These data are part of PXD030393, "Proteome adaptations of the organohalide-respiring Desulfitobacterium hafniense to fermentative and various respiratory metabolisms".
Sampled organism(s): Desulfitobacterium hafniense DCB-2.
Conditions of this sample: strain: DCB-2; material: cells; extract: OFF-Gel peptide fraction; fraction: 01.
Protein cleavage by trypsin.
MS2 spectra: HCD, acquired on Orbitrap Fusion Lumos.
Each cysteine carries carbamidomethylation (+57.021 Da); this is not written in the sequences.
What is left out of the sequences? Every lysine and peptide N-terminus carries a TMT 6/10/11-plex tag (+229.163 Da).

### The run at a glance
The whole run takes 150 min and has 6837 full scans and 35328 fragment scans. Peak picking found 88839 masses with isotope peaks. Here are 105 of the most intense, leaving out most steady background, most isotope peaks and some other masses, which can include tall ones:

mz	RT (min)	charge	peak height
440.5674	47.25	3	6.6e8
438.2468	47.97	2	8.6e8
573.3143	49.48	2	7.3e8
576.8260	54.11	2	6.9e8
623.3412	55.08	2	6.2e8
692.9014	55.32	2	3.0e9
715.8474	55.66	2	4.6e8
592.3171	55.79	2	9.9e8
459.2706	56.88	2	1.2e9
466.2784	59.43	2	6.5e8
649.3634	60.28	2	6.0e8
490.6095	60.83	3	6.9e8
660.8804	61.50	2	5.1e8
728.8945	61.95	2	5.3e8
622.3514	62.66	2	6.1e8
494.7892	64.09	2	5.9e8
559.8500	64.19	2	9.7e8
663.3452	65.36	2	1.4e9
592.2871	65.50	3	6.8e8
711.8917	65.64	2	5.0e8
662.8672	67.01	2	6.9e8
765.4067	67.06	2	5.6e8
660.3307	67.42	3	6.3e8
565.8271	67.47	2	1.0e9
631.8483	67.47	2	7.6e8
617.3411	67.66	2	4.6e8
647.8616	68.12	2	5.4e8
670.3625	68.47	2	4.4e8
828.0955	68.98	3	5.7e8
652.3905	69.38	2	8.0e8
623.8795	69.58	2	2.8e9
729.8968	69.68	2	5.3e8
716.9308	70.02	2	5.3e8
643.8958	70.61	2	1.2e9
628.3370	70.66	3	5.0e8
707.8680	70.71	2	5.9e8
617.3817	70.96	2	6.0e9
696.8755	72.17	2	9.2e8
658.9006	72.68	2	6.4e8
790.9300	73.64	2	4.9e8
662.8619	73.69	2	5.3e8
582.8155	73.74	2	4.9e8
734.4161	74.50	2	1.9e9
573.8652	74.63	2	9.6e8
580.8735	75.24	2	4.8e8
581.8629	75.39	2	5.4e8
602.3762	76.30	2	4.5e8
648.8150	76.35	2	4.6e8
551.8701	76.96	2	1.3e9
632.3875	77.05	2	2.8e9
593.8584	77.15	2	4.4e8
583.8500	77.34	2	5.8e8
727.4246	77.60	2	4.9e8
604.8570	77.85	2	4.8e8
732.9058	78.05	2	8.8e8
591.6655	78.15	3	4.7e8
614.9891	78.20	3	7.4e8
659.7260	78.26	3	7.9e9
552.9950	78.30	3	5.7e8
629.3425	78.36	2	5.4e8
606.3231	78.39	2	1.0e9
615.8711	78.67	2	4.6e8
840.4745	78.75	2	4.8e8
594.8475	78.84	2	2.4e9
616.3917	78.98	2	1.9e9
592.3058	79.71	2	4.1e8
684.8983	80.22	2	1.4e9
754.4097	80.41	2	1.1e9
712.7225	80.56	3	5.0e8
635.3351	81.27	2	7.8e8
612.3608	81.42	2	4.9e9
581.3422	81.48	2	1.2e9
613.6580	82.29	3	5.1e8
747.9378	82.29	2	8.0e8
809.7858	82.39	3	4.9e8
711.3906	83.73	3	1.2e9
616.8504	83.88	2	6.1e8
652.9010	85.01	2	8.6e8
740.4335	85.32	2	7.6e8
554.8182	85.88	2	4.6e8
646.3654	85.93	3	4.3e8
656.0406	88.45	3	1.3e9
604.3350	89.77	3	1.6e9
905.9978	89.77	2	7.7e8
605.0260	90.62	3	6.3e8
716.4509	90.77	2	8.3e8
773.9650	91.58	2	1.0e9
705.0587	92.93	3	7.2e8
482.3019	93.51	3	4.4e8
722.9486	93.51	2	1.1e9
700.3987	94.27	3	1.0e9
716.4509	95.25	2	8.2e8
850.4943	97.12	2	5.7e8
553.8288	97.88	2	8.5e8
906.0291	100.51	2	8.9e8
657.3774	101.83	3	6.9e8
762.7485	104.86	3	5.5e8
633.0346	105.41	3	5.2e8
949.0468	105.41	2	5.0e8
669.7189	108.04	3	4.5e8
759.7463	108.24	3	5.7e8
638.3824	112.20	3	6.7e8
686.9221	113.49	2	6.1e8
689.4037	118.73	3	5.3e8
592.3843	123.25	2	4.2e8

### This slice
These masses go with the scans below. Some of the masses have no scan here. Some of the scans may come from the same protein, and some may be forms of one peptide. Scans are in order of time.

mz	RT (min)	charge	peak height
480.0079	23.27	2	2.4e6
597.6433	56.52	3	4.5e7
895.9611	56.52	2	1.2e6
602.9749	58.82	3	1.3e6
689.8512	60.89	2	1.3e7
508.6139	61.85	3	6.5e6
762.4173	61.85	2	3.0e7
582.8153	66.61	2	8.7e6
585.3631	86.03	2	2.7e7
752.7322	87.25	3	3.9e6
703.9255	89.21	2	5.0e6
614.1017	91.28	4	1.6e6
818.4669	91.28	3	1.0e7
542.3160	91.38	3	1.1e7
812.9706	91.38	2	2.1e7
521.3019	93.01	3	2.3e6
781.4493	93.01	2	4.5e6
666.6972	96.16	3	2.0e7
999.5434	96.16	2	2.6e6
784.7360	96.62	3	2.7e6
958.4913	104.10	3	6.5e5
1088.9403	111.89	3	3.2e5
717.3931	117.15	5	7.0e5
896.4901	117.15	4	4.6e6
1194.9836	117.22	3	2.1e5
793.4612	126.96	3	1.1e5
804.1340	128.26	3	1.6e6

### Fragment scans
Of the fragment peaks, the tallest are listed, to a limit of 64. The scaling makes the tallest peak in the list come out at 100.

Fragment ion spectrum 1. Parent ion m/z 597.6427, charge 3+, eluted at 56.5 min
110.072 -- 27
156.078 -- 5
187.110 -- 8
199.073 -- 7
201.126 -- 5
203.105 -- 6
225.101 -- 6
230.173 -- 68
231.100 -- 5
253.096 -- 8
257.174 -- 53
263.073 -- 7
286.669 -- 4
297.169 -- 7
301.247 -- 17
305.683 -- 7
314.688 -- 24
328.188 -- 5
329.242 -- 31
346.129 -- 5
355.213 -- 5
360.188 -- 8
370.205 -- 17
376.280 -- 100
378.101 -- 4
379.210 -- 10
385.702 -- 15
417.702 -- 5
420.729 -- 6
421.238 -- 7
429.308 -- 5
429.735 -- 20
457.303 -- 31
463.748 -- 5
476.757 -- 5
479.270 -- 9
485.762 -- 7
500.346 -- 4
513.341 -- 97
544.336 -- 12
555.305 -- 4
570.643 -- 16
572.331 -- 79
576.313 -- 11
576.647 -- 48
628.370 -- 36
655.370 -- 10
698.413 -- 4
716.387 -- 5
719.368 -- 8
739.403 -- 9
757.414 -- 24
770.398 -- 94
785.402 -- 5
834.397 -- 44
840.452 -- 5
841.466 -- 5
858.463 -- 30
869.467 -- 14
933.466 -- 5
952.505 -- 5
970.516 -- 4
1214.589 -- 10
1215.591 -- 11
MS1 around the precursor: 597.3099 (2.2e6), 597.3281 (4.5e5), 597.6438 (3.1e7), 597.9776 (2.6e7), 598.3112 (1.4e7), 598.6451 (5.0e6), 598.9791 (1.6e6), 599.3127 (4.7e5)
Matched peaks:
mz,ion
376.280,y1
513.341,y2
257.174,y2²⁺
628.370,y3
314.688,y3²⁺
757.414,y4
379.210,y4²⁺
858.463,y5
429.735,y5²⁺
479.270,y6²⁺
329.242,b1
457.303,b2
572.331,b3
719.368,b4
834.397,b5
933.466,b6
305.683,y3-H2O²⁺
739.403,y4-H2O
370.205,y4-H2O²⁺
840.452,y5-H2O
420.729,y5-H2O²⁺
555.305,b3-NH3
655.370,b4-CH4SO
770.398,b5-CH4SO
869.467,b6-CH4SO
970.516,b7-CH4SO
1214.589,b9-CH4SO
301.247,a1
429.308,a2
544.336,a3
576.313,precursor-CH4SO³⁺
201.126,internal-VT
203.105,internal-TE-CO
225.101,internal-DH-CO
231.100,internal-TE
253.096,internal-DH
263.073,internal-DM[Oxidation]
346.129,internal-TED
378.101,internal-DM[Oxidation]D
110.072,H immonium
230.173,cleaved tag
1215.591,b9-CH4SO+i
Peptide: VQDM[Oxidation]DVTEDHK
Probability: 99%
From: Acyl-CoA dehydrogenase domain protein (Dhaf_4530, B8FWN3)

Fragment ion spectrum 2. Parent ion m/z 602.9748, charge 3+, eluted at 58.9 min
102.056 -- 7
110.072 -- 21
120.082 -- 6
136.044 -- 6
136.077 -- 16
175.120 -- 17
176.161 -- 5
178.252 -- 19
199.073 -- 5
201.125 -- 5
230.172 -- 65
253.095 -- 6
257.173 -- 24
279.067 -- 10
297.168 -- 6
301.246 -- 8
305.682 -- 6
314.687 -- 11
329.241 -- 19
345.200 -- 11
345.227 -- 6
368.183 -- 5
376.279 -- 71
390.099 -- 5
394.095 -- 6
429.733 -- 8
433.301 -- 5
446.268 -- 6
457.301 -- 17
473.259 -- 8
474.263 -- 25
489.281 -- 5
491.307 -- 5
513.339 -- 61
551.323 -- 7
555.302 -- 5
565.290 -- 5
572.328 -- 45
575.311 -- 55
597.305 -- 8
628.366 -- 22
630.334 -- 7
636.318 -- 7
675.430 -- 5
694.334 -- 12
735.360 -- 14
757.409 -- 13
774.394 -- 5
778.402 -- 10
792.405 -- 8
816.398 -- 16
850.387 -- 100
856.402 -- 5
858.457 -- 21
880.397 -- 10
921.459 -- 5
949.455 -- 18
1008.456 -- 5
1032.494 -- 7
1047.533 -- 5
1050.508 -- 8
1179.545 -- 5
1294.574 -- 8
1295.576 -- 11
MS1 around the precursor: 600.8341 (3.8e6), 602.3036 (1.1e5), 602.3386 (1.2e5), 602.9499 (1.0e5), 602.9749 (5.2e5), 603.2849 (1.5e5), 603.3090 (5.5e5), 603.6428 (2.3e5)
Compared with scan 1, the neutral mass is about 16.00 Da heavier. The peaks in common include that scan's y1, y2, y2²⁺, y3, y3²⁺, y4, y5 and y5²⁺. Shifted by that mass: that scan's b4 to 735.360, b5 to 850.387, b6 to 949.455.
Matched peaks:
mz,ion
376.279,y1
513.339,y2
257.173,y2²⁺
628.366,y3
314.687,y3²⁺
757.409,y4
858.457,y5
429.733,y5²⁺
329.241,b1
457.301,b2
572.328,b3
735.360,b4
850.387,b5
949.455,b6
1050.508,b7
1179.545,b8
1294.574,b9
305.682,y3-H2O²⁺
555.302,b3-NH3
1032.494,b7-H2O
301.246,a1
921.459,a6
201.125,internal-VT
253.095,internal-DH
279.067,internal-DM[Dioxidation]
394.095,internal-DM[Dioxidation]D
102.056,E immonium
110.072,H immonium
230.172,cleaved tag
1295.576,b9+i
Peptide: VQDM[Dioxidation]DVTEDHK
Probability: 90%
From: Acyl-CoA dehydrogenase domain protein (Dhaf_4530, B8FWN3)

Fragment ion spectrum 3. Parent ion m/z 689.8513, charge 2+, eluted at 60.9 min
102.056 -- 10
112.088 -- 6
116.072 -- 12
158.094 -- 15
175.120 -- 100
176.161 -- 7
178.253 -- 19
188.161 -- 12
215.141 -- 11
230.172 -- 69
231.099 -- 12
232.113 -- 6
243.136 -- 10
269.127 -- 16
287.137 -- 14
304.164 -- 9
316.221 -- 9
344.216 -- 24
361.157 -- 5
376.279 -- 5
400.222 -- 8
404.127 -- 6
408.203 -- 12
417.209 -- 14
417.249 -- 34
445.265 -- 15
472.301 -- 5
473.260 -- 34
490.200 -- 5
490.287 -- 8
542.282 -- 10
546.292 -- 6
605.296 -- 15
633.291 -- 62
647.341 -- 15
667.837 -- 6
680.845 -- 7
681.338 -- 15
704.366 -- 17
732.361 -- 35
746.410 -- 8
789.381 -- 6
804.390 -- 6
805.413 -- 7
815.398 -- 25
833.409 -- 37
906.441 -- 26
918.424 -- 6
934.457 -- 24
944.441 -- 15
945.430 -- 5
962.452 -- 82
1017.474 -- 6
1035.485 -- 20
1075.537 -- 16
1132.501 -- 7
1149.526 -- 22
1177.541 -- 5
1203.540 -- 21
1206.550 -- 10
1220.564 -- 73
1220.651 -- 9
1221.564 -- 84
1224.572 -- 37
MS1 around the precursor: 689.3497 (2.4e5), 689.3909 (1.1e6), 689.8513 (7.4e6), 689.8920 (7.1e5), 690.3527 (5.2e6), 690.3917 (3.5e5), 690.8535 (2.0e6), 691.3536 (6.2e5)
Matched peaks:
mz,ion
175.120,y1
304.164,y2
417.249,y3
546.292,y4
647.341,y5
746.410,y6
906.441,y7
1035.485,y8
344.216,b1
473.260,b2
633.291,b3
732.361,b4
833.409,b5
962.452,b6
1075.537,b7
158.094,y1-NH3
287.137,y2-NH3
400.222,y3-NH3
1017.474,y8-H2O
815.398,b5-H2O
944.441,b6-H2O
945.430,b6-NH3
316.221,a1
445.265,a2
605.296,a3
704.366,a4
805.413,a5
934.457,a6
680.845,precursor-H2O²⁺
681.338,precursor-NH3²⁺
215.141,internal-EI-CO
231.099,internal-TE
243.136,internal-EI
361.157,internal-CVT
490.200,internal-ECVT
102.056,E immonium
112.088,R-NH3 immonium
230.172,cleaved tag
Peptide: NECVTEIER
Probability: 99%
From: Molybdopterin converting factor, subunit 2 (Dhaf_0984, B8FYF7)

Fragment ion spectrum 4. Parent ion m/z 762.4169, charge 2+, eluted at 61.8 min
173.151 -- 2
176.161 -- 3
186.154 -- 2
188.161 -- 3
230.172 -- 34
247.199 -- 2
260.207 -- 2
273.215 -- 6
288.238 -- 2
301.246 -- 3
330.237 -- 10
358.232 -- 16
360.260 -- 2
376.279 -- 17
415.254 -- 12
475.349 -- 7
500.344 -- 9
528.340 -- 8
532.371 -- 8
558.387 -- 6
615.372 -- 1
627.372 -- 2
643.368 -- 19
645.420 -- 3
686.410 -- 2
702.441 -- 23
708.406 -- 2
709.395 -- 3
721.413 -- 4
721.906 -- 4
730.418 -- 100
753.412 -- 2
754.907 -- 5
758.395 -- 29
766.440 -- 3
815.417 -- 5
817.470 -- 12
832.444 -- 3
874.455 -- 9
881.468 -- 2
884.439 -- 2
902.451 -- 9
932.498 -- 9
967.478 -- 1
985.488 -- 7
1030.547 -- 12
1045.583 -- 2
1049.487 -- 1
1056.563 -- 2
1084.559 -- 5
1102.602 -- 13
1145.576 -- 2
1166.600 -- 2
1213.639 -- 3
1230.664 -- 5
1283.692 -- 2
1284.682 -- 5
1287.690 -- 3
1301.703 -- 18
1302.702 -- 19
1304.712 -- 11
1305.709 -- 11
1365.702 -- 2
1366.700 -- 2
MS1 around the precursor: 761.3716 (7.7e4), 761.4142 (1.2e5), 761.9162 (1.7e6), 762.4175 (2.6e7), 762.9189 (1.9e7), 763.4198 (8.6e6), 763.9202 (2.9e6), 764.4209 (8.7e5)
Matched peaks:
mz,ion
376.279,y1
475.349,y2
766.440,y5
881.468,y6
1166.600,y9
358.232,b1
415.254,b2
528.340,b3
643.368,b4
758.395,b5
815.417,b6
902.451,b7
1049.487,b8
558.387,y3-CH4SO
645.420,y4-CH4SO
702.441,y5-CH4SO
817.470,y6-CH4SO
932.498,y7-CH4SO
1045.583,y8-CH4SO
1102.602,y9-CH4SO
884.439,b7-H2O
985.488,b8-CH4SO
1084.559,b9-CH4SO
330.237,a1
500.344,a3
615.372,a4
874.455,a7
730.418,precursor-CH4SO²⁺
753.412,precursor-H2O²⁺
230.172,cleaved tag
Peptide: QGIDDGSM[Oxidation]VK
Probability: 99%
From: Molybdopterin converting factor, subunit 2 (Dhaf_0984, B8FYF7)

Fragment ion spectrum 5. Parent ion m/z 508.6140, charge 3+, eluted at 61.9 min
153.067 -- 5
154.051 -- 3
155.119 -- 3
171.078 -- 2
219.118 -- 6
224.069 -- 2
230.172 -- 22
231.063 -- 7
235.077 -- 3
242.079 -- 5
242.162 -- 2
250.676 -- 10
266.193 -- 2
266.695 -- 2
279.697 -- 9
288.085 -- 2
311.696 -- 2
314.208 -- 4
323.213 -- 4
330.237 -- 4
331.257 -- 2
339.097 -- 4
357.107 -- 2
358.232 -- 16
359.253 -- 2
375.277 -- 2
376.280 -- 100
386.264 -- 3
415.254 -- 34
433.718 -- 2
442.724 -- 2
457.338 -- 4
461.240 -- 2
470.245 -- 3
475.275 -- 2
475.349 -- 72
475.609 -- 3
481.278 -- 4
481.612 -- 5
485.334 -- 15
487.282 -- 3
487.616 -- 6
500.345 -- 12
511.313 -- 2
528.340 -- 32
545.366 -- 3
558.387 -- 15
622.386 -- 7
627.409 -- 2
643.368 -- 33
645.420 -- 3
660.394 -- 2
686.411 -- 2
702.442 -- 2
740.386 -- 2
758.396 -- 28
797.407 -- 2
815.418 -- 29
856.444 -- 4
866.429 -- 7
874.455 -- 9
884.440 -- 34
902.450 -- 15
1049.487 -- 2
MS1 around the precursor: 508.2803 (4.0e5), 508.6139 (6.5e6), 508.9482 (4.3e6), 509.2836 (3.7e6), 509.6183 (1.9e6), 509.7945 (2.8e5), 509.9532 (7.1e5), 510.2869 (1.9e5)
The same neutral mass as scan 4, in a different charge state and at about the same time. The peaks in common include that scan's b3, b4, b5, b6, b7, b8, y1 and y2.
Matched peaks:
mz,ion
376.280,y1
475.349,y2
622.386,y3
311.696,y3²⁺
358.232,b1
415.254,b2
528.340,b3
643.368,b4
758.396,b5
815.418,b6
902.450,b7
1049.487,b8
359.253,y1-NH3
457.338,y2-H2O
558.387,y3-CH4SO
279.697,y3-CH4SO²⁺
645.420,y4-CH4SO
702.442,y5-CH4SO
511.313,b3-NH3
740.386,b5-H2O
797.407,b6-H2O
884.440,b7-H2O
330.237,a1
500.345,a3
874.455,a7
487.282,precursor-CH4SO³⁺
231.063,internal-DD
235.077,internal-SM[Oxidation]
288.085,internal-DDG
230.172,cleaved tag
Peptide: QGIDDGSM[Oxidation]VK
Probability: 99%
From: Molybdopterin converting factor, subunit 2 (Dhaf_0984, B8FYF7)

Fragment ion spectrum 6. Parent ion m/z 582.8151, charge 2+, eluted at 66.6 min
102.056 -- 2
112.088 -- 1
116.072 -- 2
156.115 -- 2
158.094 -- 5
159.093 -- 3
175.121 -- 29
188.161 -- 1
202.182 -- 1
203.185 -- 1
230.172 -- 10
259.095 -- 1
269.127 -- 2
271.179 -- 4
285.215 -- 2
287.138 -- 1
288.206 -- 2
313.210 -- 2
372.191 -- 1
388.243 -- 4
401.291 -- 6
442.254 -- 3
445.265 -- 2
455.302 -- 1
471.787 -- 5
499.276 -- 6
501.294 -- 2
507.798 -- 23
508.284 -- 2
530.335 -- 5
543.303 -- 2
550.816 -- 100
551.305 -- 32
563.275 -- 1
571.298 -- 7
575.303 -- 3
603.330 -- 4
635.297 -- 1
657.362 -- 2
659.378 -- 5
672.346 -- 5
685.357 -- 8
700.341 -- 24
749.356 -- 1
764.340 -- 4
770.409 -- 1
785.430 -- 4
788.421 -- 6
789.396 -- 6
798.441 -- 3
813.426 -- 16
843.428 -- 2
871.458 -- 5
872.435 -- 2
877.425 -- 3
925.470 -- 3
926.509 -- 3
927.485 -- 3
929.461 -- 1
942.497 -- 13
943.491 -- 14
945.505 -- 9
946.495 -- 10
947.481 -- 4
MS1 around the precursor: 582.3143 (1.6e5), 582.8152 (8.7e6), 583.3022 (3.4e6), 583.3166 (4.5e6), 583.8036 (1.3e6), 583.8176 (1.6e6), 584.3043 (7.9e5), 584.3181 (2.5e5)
Matched peaks:
mz,ion
175.121,y1
288.206,y2
401.291,y3
530.335,y4
659.378,y5
788.421,y6
635.297,b3
764.340,b4
877.425,b5
158.094,y1-NH3
271.179,y2-NH3
770.409,y6-H2O
442.254,b2-CH4SO
571.298,b3-CH4SO
700.341,b4-CH4SO
813.426,b5-CH4SO
926.509,b6-CH4SO
550.816,precursor-CH4SO²⁺
102.056,E immonium
112.088,R-NH3 immonium
230.172,cleaved tag
Peptide: M[Oxidation]EEELLR
Probability: 99%
From: Uncharacterized protein (Dhaf_0076, B8FY40)
Likely also present: M[Oxidation]GEWIER [z=2] - b3 563.275, y4 603.330, b4 749.356, y6 789.396

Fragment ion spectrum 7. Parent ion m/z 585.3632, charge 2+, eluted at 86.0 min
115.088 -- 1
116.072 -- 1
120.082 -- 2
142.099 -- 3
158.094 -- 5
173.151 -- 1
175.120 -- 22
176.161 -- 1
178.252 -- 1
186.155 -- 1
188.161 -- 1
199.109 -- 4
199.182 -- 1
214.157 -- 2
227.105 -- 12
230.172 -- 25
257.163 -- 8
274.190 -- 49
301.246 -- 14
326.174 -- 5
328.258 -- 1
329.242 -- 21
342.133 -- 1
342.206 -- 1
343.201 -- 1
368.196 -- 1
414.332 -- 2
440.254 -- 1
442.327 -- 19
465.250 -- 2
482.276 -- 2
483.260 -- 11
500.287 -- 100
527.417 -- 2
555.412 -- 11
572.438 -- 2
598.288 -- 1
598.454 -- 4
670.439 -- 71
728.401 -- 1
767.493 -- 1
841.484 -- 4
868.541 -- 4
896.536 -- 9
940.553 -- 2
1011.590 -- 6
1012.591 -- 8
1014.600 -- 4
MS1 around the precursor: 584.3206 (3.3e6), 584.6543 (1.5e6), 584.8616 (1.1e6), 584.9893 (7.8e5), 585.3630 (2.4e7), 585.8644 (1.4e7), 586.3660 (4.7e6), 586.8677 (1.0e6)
Matched peaks:
mz,ion
175.120,y1
274.190,y2
500.287,y4
728.401,y6
841.484,y7
329.242,b1
442.327,b2
555.412,b3
670.439,b4
767.493,b5
896.536,b6
158.094,y1-NH3
257.163,y2-NH3
482.276,y4-H2O
483.260,y4-NH3
598.288,y5-NH3
301.246,a1
414.332,a2
527.417,a3
868.541,a6
199.109,internal-PE-CO
227.105,internal-PE
326.174,internal-LDP
342.133,internal-DPE
342.206,internal-LLD
230.172,cleaved tag
Peptide: VLLDPEVR
Probability: 99%
From: Trk system potassium uptake protein TrkA (Dhaf_2907, B8FYK7)

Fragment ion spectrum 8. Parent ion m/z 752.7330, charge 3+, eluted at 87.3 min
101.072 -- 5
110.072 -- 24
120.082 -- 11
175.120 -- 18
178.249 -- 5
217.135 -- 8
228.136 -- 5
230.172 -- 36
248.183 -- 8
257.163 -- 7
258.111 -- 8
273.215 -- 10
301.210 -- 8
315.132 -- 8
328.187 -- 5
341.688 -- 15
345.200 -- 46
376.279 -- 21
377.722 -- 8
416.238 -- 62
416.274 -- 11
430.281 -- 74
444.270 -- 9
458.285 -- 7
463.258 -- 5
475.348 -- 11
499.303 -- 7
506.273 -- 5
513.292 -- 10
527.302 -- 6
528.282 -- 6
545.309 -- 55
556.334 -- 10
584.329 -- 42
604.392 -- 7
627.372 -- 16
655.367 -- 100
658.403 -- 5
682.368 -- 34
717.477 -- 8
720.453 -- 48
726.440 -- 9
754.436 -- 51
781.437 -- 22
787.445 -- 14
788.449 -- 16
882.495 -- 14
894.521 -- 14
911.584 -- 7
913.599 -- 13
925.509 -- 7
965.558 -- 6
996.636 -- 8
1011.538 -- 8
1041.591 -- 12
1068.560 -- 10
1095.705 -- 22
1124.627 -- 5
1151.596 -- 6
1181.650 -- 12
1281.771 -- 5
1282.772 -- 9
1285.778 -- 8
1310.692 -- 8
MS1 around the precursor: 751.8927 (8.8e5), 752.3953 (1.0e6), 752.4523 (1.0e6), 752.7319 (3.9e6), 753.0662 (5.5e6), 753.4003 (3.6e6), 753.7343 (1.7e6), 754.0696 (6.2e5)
Matched peaks:
mz,ion
175.120,y1
430.281,y4
545.309,y5
682.368,y6
341.688,y6²⁺
781.437,y7
894.521,y8
1041.591,y9
301.210,b1
416.238,b2
513.292,b3
584.329,b4
655.367,b5
754.436,b6
882.495,b7
1011.538,b8
1068.560,b9
257.163,y2-NH3
528.282,y5-NH3
1124.627,y10-CH4SO
1181.650,y11-CH4SO
1310.692,y12-CH4SO
1151.596,b10-CH4SO
273.215,a1
556.334,a4
627.372,a5
726.440,a6
228.136,internal-VQ
258.111,internal-QE
315.132,internal-QEG
101.072,Q immonium
110.072,H immonium
120.082,F immonium
230.172,cleaved tag
Peptide: ADPAAVQEGM[Oxidation]FLVHN[Deamidated]GVVR
Probability: 99%
From: Molybdopterin converting factor, subunit 2 (Dhaf_0984, B8FYF7)

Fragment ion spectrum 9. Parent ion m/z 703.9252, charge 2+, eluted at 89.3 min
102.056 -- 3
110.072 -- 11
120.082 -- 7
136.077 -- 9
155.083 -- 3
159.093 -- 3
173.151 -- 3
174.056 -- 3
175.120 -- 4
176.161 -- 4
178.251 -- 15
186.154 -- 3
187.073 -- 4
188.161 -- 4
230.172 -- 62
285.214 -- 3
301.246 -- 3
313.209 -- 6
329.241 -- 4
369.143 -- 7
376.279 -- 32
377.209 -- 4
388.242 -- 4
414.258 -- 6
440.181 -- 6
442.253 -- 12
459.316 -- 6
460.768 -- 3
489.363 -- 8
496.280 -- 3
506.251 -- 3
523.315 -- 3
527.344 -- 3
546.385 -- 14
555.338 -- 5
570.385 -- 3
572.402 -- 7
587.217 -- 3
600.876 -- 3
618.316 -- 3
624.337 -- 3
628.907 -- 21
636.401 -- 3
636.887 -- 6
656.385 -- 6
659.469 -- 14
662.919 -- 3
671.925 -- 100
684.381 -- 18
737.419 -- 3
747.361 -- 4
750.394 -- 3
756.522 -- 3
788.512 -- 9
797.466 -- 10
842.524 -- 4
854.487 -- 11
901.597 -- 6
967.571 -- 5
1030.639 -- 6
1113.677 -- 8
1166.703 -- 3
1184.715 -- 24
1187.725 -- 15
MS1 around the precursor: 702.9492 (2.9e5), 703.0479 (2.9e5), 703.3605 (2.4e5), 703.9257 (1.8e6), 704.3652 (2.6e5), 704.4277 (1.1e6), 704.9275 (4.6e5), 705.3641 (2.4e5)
Matched peaks:
mz,ion
376.279,y1
489.363,y2
546.385,y3
659.469,y4
788.512,y5
901.597,y6
1030.639,y7
377.209,b1
506.251,b2
442.253,b2-CH4SO
555.338,b3-CH4SO
684.381,b4-CH4SO
797.466,b5-CH4SO
854.487,b6-CH4SO
967.571,b7-CH4SO
671.925,precursor-CH4SO²⁺
102.056,E immonium
230.172,cleaved tag
Peptide: M[Oxidation]ELELGLK
Probability: 99%
From: Acyl-CoA dehydrogenase domain protein (Dhaf_4530, B8FWN3)

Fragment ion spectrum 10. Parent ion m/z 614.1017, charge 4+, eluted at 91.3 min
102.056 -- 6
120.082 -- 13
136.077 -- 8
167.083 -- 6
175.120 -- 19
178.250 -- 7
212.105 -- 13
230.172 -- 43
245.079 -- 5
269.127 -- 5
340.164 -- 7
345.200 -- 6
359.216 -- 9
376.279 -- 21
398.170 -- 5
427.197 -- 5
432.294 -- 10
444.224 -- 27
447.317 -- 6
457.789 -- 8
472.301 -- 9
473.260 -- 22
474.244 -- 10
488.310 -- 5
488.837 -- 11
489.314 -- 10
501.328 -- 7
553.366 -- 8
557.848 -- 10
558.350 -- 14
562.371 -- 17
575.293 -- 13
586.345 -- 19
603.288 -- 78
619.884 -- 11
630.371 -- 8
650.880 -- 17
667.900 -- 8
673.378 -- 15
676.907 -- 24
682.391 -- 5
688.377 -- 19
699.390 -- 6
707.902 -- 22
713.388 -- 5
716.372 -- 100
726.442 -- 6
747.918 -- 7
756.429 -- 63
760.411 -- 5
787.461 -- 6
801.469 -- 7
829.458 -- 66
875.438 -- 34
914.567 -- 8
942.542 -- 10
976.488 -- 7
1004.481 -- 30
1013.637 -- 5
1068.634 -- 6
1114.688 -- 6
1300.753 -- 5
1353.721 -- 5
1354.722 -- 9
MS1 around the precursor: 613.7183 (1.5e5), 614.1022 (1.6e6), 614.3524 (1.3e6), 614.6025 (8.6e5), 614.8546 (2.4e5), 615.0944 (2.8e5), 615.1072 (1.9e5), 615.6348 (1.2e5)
Matched peaks:
mz,ion
175.120,y1
444.224,y4
914.567,y6
457.789,y6²⁺
1013.637,y7
1114.688,y8
557.848,y8²⁺
1300.753,y10
650.880,y10²⁺
707.902,y11²⁺
756.429,y12²⁺
345.200,b1
474.244,b2
603.288,b3
716.372,b4
829.458,b5
942.542,b6
427.197,y4-NH3
699.390,y11-NH3²⁺
747.918,y12-NH3²⁺
575.293,a3
688.377,a4
212.105,internal-PN
269.127,internal-PNG
398.170,internal-PNGE
102.056,E immonium
230.172,cleaved tag
558.350,y8²⁺+i
Peptide: DEEIIIPNGETVLKPGDR
Probability: 99%
From: Trk system potassium uptake protein TrkA (Dhaf_2907, B8FYK7)

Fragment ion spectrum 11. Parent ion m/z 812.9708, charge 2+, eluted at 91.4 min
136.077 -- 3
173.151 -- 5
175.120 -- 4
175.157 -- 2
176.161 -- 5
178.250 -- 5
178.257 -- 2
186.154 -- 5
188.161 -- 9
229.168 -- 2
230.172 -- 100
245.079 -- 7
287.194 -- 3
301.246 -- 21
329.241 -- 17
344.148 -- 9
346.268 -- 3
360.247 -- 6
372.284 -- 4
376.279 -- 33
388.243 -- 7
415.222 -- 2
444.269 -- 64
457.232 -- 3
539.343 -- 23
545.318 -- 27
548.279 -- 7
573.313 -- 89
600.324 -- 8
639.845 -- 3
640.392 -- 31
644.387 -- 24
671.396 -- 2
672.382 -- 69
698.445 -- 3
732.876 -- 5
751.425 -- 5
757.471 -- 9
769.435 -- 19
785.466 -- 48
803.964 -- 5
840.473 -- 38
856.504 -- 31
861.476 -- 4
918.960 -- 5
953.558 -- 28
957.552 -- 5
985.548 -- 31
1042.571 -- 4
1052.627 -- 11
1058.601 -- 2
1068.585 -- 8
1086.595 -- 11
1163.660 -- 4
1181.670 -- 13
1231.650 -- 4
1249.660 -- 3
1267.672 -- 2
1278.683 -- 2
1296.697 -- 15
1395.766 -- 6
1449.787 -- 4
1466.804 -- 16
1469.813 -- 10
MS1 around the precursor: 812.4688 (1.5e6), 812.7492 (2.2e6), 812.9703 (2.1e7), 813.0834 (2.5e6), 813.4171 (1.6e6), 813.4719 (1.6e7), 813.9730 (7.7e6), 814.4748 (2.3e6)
Matched peaks:
mz,ion
376.279,y1
539.343,y2
640.392,y3
769.435,y4
840.473,y5
953.558,y6
1052.627,y7
1181.670,y8
1296.697,y9
329.241,b1
444.269,b2
573.313,b3
672.382,b4
785.466,b5
856.504,b6
985.548,b7
1086.595,b8
1249.660,b9
751.425,y4-H2O
1163.660,y8-H2O
1278.683,y9-H2O
639.845,y9-H2O²⁺
1068.585,b8-H2O
1231.650,b9-H2O
301.246,a1
545.318,a3
644.387,a4
757.471,a5
957.552,a7
1058.601,a8
803.964,precursor-H2O²⁺
245.079,internal-DE
344.148,internal-DEV
415.222,internal-IAET
457.232,internal-DEVI
136.077,Y immonium
230.172,cleaved tag
Peptide: VDEVIAETYK
Probability: 99%
From: Molybdopterin converting factor, subunit 2 (Dhaf_0984, B8FYF7)

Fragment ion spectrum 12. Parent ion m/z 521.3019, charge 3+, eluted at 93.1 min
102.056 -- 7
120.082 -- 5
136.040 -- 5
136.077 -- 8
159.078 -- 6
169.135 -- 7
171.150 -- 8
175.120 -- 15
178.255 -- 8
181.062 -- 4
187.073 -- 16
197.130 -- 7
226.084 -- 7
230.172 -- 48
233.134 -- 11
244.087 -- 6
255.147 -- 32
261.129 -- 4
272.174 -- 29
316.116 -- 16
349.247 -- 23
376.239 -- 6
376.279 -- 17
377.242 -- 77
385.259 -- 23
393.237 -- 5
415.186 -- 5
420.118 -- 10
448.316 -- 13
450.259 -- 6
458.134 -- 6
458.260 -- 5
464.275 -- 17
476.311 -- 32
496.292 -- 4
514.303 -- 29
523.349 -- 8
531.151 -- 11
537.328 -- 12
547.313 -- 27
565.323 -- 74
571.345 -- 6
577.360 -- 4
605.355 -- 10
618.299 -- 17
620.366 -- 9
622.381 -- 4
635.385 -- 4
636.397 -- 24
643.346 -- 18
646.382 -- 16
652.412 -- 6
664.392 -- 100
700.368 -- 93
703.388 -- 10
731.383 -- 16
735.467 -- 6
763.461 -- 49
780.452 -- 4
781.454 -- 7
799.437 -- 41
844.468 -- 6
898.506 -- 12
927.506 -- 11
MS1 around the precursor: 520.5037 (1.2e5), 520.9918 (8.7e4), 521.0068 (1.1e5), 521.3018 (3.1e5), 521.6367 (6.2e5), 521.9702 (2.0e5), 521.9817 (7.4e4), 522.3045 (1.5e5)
Matched peaks:
mz,ion
175.120,y1
272.174,y2
385.259,y3
514.303,y4
643.346,y5
700.368,y6
799.437,y7
898.506,y8
377.242,b1
464.275,b2
565.323,b3
664.392,b4
763.461,b5
255.147,y2-NH3
496.292,y4-H2O
547.313,b3-H2O
646.382,b4-H2O
349.247,a1
537.328,a3
636.397,a4
735.467,a5
781.454,precursor²⁺
159.078,internal-GE-CO
187.073,internal-GE
316.116,internal-GEE
415.186,internal-VGEE
102.056,E immonium
120.082,F immonium
230.172,cleaved tag
Peptide: FSTVVVGEEIPR
Probability: 99%
From: Acyl-CoA dehydrogenase domain protein (Dhaf_4530, B8FWN3)

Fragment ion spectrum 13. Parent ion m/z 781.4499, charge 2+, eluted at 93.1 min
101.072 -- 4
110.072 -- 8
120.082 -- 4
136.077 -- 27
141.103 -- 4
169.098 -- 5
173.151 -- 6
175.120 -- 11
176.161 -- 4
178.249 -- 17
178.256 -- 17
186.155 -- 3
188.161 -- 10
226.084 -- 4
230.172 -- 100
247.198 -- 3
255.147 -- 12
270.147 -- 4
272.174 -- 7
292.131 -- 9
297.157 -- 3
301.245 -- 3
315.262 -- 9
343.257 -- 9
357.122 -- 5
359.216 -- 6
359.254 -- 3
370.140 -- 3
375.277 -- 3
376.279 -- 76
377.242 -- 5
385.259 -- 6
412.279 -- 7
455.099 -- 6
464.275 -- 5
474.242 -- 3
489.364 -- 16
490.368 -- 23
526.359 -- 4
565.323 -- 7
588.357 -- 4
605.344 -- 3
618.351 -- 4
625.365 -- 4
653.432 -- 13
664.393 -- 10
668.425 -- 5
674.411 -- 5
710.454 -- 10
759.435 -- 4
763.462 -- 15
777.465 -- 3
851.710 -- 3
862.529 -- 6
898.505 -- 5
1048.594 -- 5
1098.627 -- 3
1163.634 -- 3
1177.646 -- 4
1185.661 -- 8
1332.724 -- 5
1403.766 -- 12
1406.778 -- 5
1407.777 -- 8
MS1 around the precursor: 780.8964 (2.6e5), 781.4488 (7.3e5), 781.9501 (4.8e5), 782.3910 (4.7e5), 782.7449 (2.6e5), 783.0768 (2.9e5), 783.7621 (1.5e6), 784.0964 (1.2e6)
Same neutral mass as scan 12, at another charge and at about the same time. The peaks in common include scan 12's b2, b3, b4, b5, y1, y2, y3 and y8.
Matched peaks:
mz,ion
175.120,y1
272.174,y2
385.259,y3
898.505,y8
1098.627,y10
1185.661,y11
377.242,b1
464.275,b2
565.323,b3
664.393,b4
763.462,b5
862.529,b6
1048.594,b8
1177.646,b9
255.147,y2-NH3
120.082,F immonium
230.172,cleaved tag
Peptide: FSTVVVGEEIPR
Probability: 99%
From: Acyl-CoA dehydrogenase domain protein (Dhaf_4530, B8FWN3)

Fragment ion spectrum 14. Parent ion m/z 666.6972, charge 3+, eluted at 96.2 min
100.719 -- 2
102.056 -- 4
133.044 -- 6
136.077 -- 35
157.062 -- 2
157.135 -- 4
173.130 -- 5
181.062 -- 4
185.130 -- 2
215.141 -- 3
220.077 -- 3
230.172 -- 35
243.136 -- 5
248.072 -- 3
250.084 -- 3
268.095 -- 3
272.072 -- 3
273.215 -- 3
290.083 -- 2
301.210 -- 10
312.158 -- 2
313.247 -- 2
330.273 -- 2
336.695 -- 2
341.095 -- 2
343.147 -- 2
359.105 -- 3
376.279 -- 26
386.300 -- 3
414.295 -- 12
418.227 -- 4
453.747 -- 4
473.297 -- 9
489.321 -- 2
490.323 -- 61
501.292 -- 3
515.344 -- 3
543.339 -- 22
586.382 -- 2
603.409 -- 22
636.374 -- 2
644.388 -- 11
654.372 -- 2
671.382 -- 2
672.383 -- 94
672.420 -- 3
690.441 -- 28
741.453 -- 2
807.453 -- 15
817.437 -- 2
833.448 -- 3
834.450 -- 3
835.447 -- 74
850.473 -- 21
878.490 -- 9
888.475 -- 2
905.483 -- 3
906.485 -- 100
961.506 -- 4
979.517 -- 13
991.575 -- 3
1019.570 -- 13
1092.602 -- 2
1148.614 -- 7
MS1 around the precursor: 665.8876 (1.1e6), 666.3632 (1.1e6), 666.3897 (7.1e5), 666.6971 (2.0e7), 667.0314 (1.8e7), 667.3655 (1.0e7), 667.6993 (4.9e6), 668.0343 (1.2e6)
Matched peaks:
mz,ion
376.279,y1
490.323,y2
603.409,y3
690.441,y4
850.473,y5
979.517,y6
1092.602,y7
301.210,b1
414.295,b2
543.339,b3
672.383,b4
835.447,b5
906.485,b6
1019.570,b7
1148.614,b8
473.297,y2-NH3
586.382,y3-NH3
833.448,y5-NH3
961.506,y6-H2O
654.372,b4-H2O
817.437,b5-H2O
888.475,b6-H2O
273.215,a1
386.300,a2
515.344,a3
644.388,a4
807.453,a5
878.490,a6
991.575,a7
157.135,internal-AI-CO
185.130,internal-AI
215.141,internal-IE-CO
220.077,internal-CS-CO
243.136,internal-IE
248.072,internal-CS
272.072,internal-EC-H2O
290.083,internal-EC
102.056,E immonium
133.044,C(cam) immonium
136.077,Y immonium
230.172,cleaved tag
834.450,y5-NH3+i
Peptide: AIEEYAIECSLNK
Probability: 99%
From: Acyl-CoA dehydrogenase domain protein (Dhaf_4530, B8FWN3)

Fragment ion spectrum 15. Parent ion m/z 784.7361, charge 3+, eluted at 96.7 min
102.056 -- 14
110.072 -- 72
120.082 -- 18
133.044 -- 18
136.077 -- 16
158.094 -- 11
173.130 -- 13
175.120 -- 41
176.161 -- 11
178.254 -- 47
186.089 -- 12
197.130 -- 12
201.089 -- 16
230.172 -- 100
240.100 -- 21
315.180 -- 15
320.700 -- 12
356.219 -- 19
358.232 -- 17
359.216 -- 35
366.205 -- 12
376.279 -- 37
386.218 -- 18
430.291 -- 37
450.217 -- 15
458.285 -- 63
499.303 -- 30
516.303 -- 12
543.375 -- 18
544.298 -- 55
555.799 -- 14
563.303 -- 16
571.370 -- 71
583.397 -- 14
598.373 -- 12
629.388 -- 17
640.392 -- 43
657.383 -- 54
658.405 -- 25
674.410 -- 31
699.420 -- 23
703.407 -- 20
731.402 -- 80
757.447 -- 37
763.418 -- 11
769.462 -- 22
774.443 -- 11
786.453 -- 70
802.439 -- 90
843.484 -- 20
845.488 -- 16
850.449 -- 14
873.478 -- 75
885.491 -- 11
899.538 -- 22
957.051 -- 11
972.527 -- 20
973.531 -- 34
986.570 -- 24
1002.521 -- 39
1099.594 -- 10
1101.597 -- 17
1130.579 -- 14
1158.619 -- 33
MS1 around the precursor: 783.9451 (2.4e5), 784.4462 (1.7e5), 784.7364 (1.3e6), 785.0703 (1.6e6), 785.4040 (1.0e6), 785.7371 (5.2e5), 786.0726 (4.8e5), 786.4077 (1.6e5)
Matched peaks:
mz,ion
175.120,y1
450.217,y4
563.303,y5
763.418,y7
850.449,y8
359.216,b1
458.285,b2
571.370,b3
731.402,b4
802.439,b5
873.478,b6
1002.521,b7
1130.579,b8
158.094,y1-NH3
315.180,y3-CH4SO
386.218,y4-CH4SO
499.303,y5-CH4SO
598.373,y6-CH4SO
699.420,y7-CH4SO
786.453,y8-CH4SO
899.538,y9-CH4SO
986.570,y10-CH4SO
1101.597,y11-CH4SO
1158.619,y12-CH4SO
430.291,a2
543.375,a3
703.407,a4
774.443,a5
845.488,a6
102.056,E immonium
133.044,C(cam) immonium
230.172,cleaved tag
Peptide: EVICAAEQGDSLSTVLAGM[Oxidation]R
Probability: 99%
From: Acyl-CoA dehydrogenase domain protein (Dhaf_4530, B8FWN3)

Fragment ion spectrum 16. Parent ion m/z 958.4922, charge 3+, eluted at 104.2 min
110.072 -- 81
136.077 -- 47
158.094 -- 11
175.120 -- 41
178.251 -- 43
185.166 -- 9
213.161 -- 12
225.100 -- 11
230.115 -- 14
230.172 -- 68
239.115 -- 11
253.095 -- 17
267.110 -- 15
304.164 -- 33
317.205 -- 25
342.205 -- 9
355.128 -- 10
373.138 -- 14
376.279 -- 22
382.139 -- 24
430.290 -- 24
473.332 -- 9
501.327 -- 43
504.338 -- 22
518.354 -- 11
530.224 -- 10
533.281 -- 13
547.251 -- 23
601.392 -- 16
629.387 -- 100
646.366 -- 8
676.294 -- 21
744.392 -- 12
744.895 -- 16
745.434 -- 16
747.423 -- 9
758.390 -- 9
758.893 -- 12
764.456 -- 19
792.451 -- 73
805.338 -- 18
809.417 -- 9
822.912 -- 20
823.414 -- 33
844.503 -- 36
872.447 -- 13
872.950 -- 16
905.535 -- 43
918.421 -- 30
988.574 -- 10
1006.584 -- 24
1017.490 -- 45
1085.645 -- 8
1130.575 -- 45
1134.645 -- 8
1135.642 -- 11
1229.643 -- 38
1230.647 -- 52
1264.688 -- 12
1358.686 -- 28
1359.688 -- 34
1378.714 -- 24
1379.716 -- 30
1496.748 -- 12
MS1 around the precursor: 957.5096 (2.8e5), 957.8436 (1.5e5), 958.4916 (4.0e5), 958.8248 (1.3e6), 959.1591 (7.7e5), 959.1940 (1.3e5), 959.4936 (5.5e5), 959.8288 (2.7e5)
Matched peaks:
mz,ion
175.120,y1
304.164,y2
547.251,y4
676.294,y5
805.338,y6
918.421,y7
1017.490,y8
1130.575,y9
1229.643,y10
1358.686,y11
317.205,b1
430.290,b2
501.327,b3
629.387,b4
792.451,b5
905.535,b6
1006.584,b7
1134.645,b8
1378.714,b10
758.390,b11²⁺
822.912,b12²⁺
872.447,b13²⁺
158.094,y1-NH3
530.224,y4-NH3
988.574,b7-H2O
473.332,a3
601.392,a4
764.456,a5
185.166,internal-VI-CO
213.161,internal-VI
225.100,internal-DH-CO
230.115,internal-TQ
239.115,internal-HE-CO
253.095,internal-DH
267.110,internal-HE
342.205,internal-EVI
355.128,internal-QED-H2O
373.138,internal-QED
382.139,internal-EDH
110.072,H immonium
136.077,Y immonium
230.172,cleaved tag
758.893,b11²⁺+i
823.414,b12²⁺+i
872.950,b13²⁺+i
1135.642,b8+i
1230.647,y10+i
1359.688,y11+i
1379.716,b10+i
Peptide: SLAQYLTQEDHEVIVIEENEER
Probability: 99%
From: Trk system potassium uptake protein TrkA (Dhaf_2907, B8FYK7)

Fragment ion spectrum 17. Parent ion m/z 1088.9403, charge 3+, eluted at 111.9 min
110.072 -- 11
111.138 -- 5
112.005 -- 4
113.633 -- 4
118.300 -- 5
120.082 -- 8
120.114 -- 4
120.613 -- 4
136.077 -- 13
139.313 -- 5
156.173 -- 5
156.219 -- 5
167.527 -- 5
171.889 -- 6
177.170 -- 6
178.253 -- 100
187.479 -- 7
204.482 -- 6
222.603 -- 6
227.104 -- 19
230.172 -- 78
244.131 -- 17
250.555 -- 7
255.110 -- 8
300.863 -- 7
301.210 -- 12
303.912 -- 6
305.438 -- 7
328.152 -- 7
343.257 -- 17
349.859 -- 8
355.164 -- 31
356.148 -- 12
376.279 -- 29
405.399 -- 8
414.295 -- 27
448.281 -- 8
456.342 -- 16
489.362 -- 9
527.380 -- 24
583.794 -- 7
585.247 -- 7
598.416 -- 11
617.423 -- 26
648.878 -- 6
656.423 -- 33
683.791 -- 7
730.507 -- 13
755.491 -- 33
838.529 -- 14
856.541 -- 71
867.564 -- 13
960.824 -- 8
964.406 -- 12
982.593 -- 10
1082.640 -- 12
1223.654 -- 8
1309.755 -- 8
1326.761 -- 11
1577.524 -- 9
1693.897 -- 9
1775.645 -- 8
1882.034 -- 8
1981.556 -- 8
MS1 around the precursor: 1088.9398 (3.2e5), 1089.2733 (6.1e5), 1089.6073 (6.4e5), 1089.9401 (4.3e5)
Matched peaks:
mz,ion
376.279,y1
489.362,y2
617.423,y3
730.507,y4
867.564,y5
982.593,y6
1693.897,y12
343.257,b1
456.342,b2
527.380,b3
656.423,b4
755.491,b5
856.541,b6
1082.640,b8
1309.755,b10
838.529,b6-H2O
328.152,internal-TPE
355.164,internal-PEQ
356.148,internal-PEE
110.072,H immonium
136.077,Y immonium
230.172,cleaved tag
Peptide: LLAEVTPEQVYVPEELNEDHLQLK
Probability: 99%
From: Acyl-CoA dehydrogenase domain protein (Dhaf_4530, B8FWN3)

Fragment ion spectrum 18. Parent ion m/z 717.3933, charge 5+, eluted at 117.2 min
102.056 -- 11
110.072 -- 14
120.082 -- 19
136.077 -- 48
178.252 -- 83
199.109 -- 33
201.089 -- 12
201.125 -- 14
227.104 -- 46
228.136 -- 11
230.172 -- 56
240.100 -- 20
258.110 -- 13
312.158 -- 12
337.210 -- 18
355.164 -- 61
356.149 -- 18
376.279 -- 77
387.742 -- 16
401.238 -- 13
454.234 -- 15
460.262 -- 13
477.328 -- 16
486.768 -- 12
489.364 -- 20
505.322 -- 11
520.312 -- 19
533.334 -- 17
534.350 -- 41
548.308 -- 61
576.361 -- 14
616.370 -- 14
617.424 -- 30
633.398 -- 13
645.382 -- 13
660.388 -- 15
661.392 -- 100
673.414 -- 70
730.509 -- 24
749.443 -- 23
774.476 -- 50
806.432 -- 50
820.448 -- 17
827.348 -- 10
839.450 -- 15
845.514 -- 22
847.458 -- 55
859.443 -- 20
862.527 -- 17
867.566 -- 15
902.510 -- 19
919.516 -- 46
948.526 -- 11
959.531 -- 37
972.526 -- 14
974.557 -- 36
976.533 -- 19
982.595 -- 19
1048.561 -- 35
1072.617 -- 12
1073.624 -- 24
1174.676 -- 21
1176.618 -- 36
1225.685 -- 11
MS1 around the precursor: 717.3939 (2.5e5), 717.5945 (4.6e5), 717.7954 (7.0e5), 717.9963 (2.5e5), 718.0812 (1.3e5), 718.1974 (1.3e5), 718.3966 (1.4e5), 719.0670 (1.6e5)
Relative to scan 17, this peptide measures about 318.13 Da heavier. Recurring here: scan 17's y1, y2, y3, y4, y5 and y6. Moved by the same mass: scan 17's b1 to 661.392 (b5 here), b2 to 774.476 (b6 here), b3 to 845.514 (b7 here), b4 to 974.557 (b8 here), b5 to 1073.624 (b9 here).
Matched peaks:
mz,ion
376.279,y1
489.364,y2
617.424,y3
730.509,y4
867.566,y5
982.595,y6
1225.685,y8
847.458,y12²⁺
401.238,b3
548.308,b4
661.392,b5
774.476,b6
845.514,b7
974.557,b8
1073.624,b9
1174.676,b10
520.312,a4
633.398,a5
355.164,internal-PEQ
356.149,internal-PEE
454.234,internal-PEQV
102.056,E immonium
110.072,H immonium
120.082,F immonium
136.077,Y immonium
230.172,cleaved tag
Peptide: GGGFLLAEVTPEQVYVPEELNEDHLQLK
Probability: 99%
From: Acyl-CoA dehydrogenase domain protein (Dhaf_4530, B8FWN3)

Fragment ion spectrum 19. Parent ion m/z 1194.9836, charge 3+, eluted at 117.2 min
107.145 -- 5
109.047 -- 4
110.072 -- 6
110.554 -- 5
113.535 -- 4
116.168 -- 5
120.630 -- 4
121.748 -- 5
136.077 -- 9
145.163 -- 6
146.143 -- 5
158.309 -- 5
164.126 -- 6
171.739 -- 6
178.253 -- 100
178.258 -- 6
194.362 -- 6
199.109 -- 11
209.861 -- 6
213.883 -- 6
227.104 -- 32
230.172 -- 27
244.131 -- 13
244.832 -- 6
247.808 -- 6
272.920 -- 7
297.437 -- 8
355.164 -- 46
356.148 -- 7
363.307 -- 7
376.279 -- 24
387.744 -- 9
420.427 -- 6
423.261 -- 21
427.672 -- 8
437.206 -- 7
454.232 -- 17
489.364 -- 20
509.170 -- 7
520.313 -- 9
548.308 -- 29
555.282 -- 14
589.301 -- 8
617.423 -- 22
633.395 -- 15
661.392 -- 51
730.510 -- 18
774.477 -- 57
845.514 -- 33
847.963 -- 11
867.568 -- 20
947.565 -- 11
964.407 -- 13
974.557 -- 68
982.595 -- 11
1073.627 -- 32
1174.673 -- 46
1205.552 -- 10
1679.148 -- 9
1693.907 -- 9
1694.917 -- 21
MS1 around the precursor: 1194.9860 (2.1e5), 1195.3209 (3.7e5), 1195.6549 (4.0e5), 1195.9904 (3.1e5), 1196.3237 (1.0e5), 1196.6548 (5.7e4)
The same neutral mass as scan 18, at another charge and at about the same time. Shared peaks include that scan's b9, b10, y1, y2, y3, y4, y5 and y6.
Matched peaks:
mz,ion
376.279,y1
489.364,y2
617.423,y3
730.510,y4
867.568,y5
982.595,y6
1693.907,y12
548.308,b4
661.392,b5
774.477,b6
845.514,b7
974.557,b8
1073.627,b9
1174.673,b10
520.313,a4
633.395,a5
199.109,internal-TP
227.104,internal-PE
355.164,internal-PEQ
356.148,internal-PEE
454.232,internal-PEQV
110.072,H immonium
136.077,Y immonium
230.172,cleaved tag
Peptide: GGGFLLAEVTPEQVYVPEELNEDHLQLK
Probability: 99%
From: Acyl-CoA dehydrogenase domain protein (Dhaf_4530, B8FWN3)

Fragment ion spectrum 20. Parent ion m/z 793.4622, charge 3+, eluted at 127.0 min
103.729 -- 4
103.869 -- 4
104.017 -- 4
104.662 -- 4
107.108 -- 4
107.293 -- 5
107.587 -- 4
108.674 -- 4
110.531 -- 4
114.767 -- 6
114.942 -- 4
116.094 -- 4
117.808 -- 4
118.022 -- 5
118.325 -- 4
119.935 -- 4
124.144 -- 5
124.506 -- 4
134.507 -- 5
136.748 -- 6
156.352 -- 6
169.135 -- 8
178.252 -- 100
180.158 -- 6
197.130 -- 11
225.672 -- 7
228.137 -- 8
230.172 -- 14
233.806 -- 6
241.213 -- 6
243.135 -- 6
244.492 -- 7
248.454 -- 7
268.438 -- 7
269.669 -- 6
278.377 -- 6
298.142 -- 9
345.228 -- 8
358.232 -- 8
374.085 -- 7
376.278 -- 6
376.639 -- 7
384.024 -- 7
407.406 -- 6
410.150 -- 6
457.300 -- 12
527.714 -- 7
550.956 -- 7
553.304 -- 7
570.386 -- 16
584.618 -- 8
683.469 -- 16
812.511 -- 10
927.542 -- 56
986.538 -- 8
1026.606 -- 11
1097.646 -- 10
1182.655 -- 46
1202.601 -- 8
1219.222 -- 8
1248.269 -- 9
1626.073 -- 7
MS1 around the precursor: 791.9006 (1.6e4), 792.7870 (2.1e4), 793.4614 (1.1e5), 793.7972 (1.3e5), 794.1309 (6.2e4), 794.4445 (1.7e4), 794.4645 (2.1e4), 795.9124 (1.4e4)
Matched peaks:
mz,ion
345.228,y3
986.538,y9
1182.655,y11
358.232,b1
457.300,b2
570.386,b3
683.469,b4
812.511,b5
927.542,b6
1026.606,b7
1097.646,b8
553.304,internal-PVENI
230.172,cleaved tag
Peptide: QVILEDVAVPVENIVGELGR
Probability: 99%
From: Acyl-CoA dehydrogenase domain protein (Dhaf_4530, B8FWN3)

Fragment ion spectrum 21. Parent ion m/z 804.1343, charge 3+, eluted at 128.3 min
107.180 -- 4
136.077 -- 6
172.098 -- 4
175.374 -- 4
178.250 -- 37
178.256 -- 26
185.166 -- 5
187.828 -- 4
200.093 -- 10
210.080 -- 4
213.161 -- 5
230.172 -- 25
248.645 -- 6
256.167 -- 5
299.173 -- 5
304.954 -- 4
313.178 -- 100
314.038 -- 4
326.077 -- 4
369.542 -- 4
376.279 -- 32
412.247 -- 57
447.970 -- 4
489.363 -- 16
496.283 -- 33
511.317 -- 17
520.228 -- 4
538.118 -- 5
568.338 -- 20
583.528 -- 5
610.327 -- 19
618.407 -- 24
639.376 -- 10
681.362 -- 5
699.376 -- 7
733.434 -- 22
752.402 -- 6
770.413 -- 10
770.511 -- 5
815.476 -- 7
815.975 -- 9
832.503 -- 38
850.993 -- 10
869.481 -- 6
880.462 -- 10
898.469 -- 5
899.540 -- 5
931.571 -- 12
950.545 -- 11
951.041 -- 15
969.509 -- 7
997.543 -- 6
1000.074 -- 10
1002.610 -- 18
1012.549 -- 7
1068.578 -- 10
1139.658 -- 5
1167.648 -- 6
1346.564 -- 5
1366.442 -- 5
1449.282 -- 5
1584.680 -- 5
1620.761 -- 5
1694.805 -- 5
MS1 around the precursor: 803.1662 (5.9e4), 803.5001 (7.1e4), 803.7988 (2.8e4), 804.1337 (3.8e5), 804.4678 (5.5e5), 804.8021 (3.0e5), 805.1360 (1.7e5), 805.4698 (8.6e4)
Matched peaks: -
Peptide: no reliable match

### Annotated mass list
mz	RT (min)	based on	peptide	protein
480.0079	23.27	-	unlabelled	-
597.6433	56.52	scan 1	VQDM[Oxidation]DVTEDHK	Acyl-CoA dehydrogenase domain protein (B8FWN3)
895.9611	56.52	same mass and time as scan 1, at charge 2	VQDM[Oxidation]DVTEDHK	Acyl-CoA dehydrogenase domain protein (B8FWN3)
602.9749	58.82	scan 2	VQDM[Dioxidation]DVTEDHK	Acyl-CoA dehydrogenase domain protein (B8FWN3)
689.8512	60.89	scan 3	NECVTEIER	Molybdopterin converting factor, subunit 2 (B8FYF7)
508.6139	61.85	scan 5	QGIDDGSM[Oxidation]VK	Molybdopterin converting factor, subunit 2 (B8FYF7)
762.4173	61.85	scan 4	QGIDDGSM[Oxidation]VK	Molybdopterin converting factor, subunit 2 (B8FYF7)
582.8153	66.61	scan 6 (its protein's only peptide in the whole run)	M[Oxidation]EEELLR	Uncharacterized protein (B8FY40) (rests on one peptide)
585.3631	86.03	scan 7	VLLDPEVR	Trk system potassium uptake protein TrkA (B8FYK7)
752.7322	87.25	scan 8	ADPAAVQEGM[Oxidation]FLVHN[Deamidated]GVVR	Molybdopterin converting factor, subunit 2 (B8FYF7)
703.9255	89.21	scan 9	M[Oxidation]ELELGLK	Acyl-CoA dehydrogenase domain protein (B8FWN3)
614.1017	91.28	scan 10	DEEIIIPNGETVLKPGDR	Trk system potassium uptake protein TrkA (B8FYK7)
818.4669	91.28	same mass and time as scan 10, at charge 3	DEEIIIPNGETVLKPGDR	Trk system potassium uptake protein TrkA (B8FYK7)
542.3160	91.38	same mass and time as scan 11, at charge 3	VDEVIAETYK	Molybdopterin converting factor, subunit 2 (B8FYF7)
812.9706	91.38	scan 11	VDEVIAETYK	Molybdopterin converting factor, subunit 2 (B8FYF7)
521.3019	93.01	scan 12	FSTVVVGEEIPR	Acyl-CoA dehydrogenase domain protein (B8FWN3)
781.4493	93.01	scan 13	FSTVVVGEEIPR	Acyl-CoA dehydrogenase domain protein (B8FWN3)
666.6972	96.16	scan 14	AIEEYAIECSLNK	Acyl-CoA dehydrogenase domain protein (B8FWN3)
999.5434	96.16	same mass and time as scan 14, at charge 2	AIEEYAIECSLNK	Acyl-CoA dehydrogenase domain protein (B8FWN3)
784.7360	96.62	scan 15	EVICAAEQGDSLSTVLAGM[Oxidation]R	Acyl-CoA dehydrogenase domain protein (B8FWN3)
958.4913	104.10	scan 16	SLAQYLTQEDHEVIVIEENEER	Trk system potassium uptake protein TrkA (B8FYK7)
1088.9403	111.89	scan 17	LLAEVTPEQVYVPEELNEDHLQLK	Acyl-CoA dehydrogenase domain protein (B8FWN3)
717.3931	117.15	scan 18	GGGFLLAEVTPEQVYVPEELNEDHLQLK	Acyl-CoA dehydrogenase domain protein (B8FWN3)
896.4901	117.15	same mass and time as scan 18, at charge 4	GGGFLLAEVTPEQVYVPEELNEDHLQLK	Acyl-CoA dehydrogenase domain protein (B8FWN3)
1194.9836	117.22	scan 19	GGGFLLAEVTPEQVYVPEELNEDHLQLK	Acyl-CoA dehydrogenase domain protein (B8FWN3)
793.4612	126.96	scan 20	QVILEDVAVPVENIVGELGR	Acyl-CoA dehydrogenase domain protein (B8FWN3)
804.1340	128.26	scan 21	unlabelled	-

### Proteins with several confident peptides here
- Scans 1, 2, 9, 12, 13, 14, 15, 17, 18, 19 and 20: 8 peptides of Acyl-CoA dehydrogenase domain protein (Dhaf_4530, B8FWN3). These scans cover residues 1-36, 91-102, 231-250, 346-358, 508-518 and 542-561 of its 591 residues.
- Scans 3, 4, 5, 8 and 11: 4 peptides of Molybdopterin converting factor, subunit 2 (Dhaf_0984, B8FYF7). These scans cover residues 22-40, 49-58, 69-78 and 126-134 of its 135 residues.
- Scans 7, 10 and 16: 3 peptides of Trk system potassium uptake protein TrkA (Dhaf_2907, B8FYK7). These scans cover residues 14-35, 57-64 and 409-426 of its 450 residues.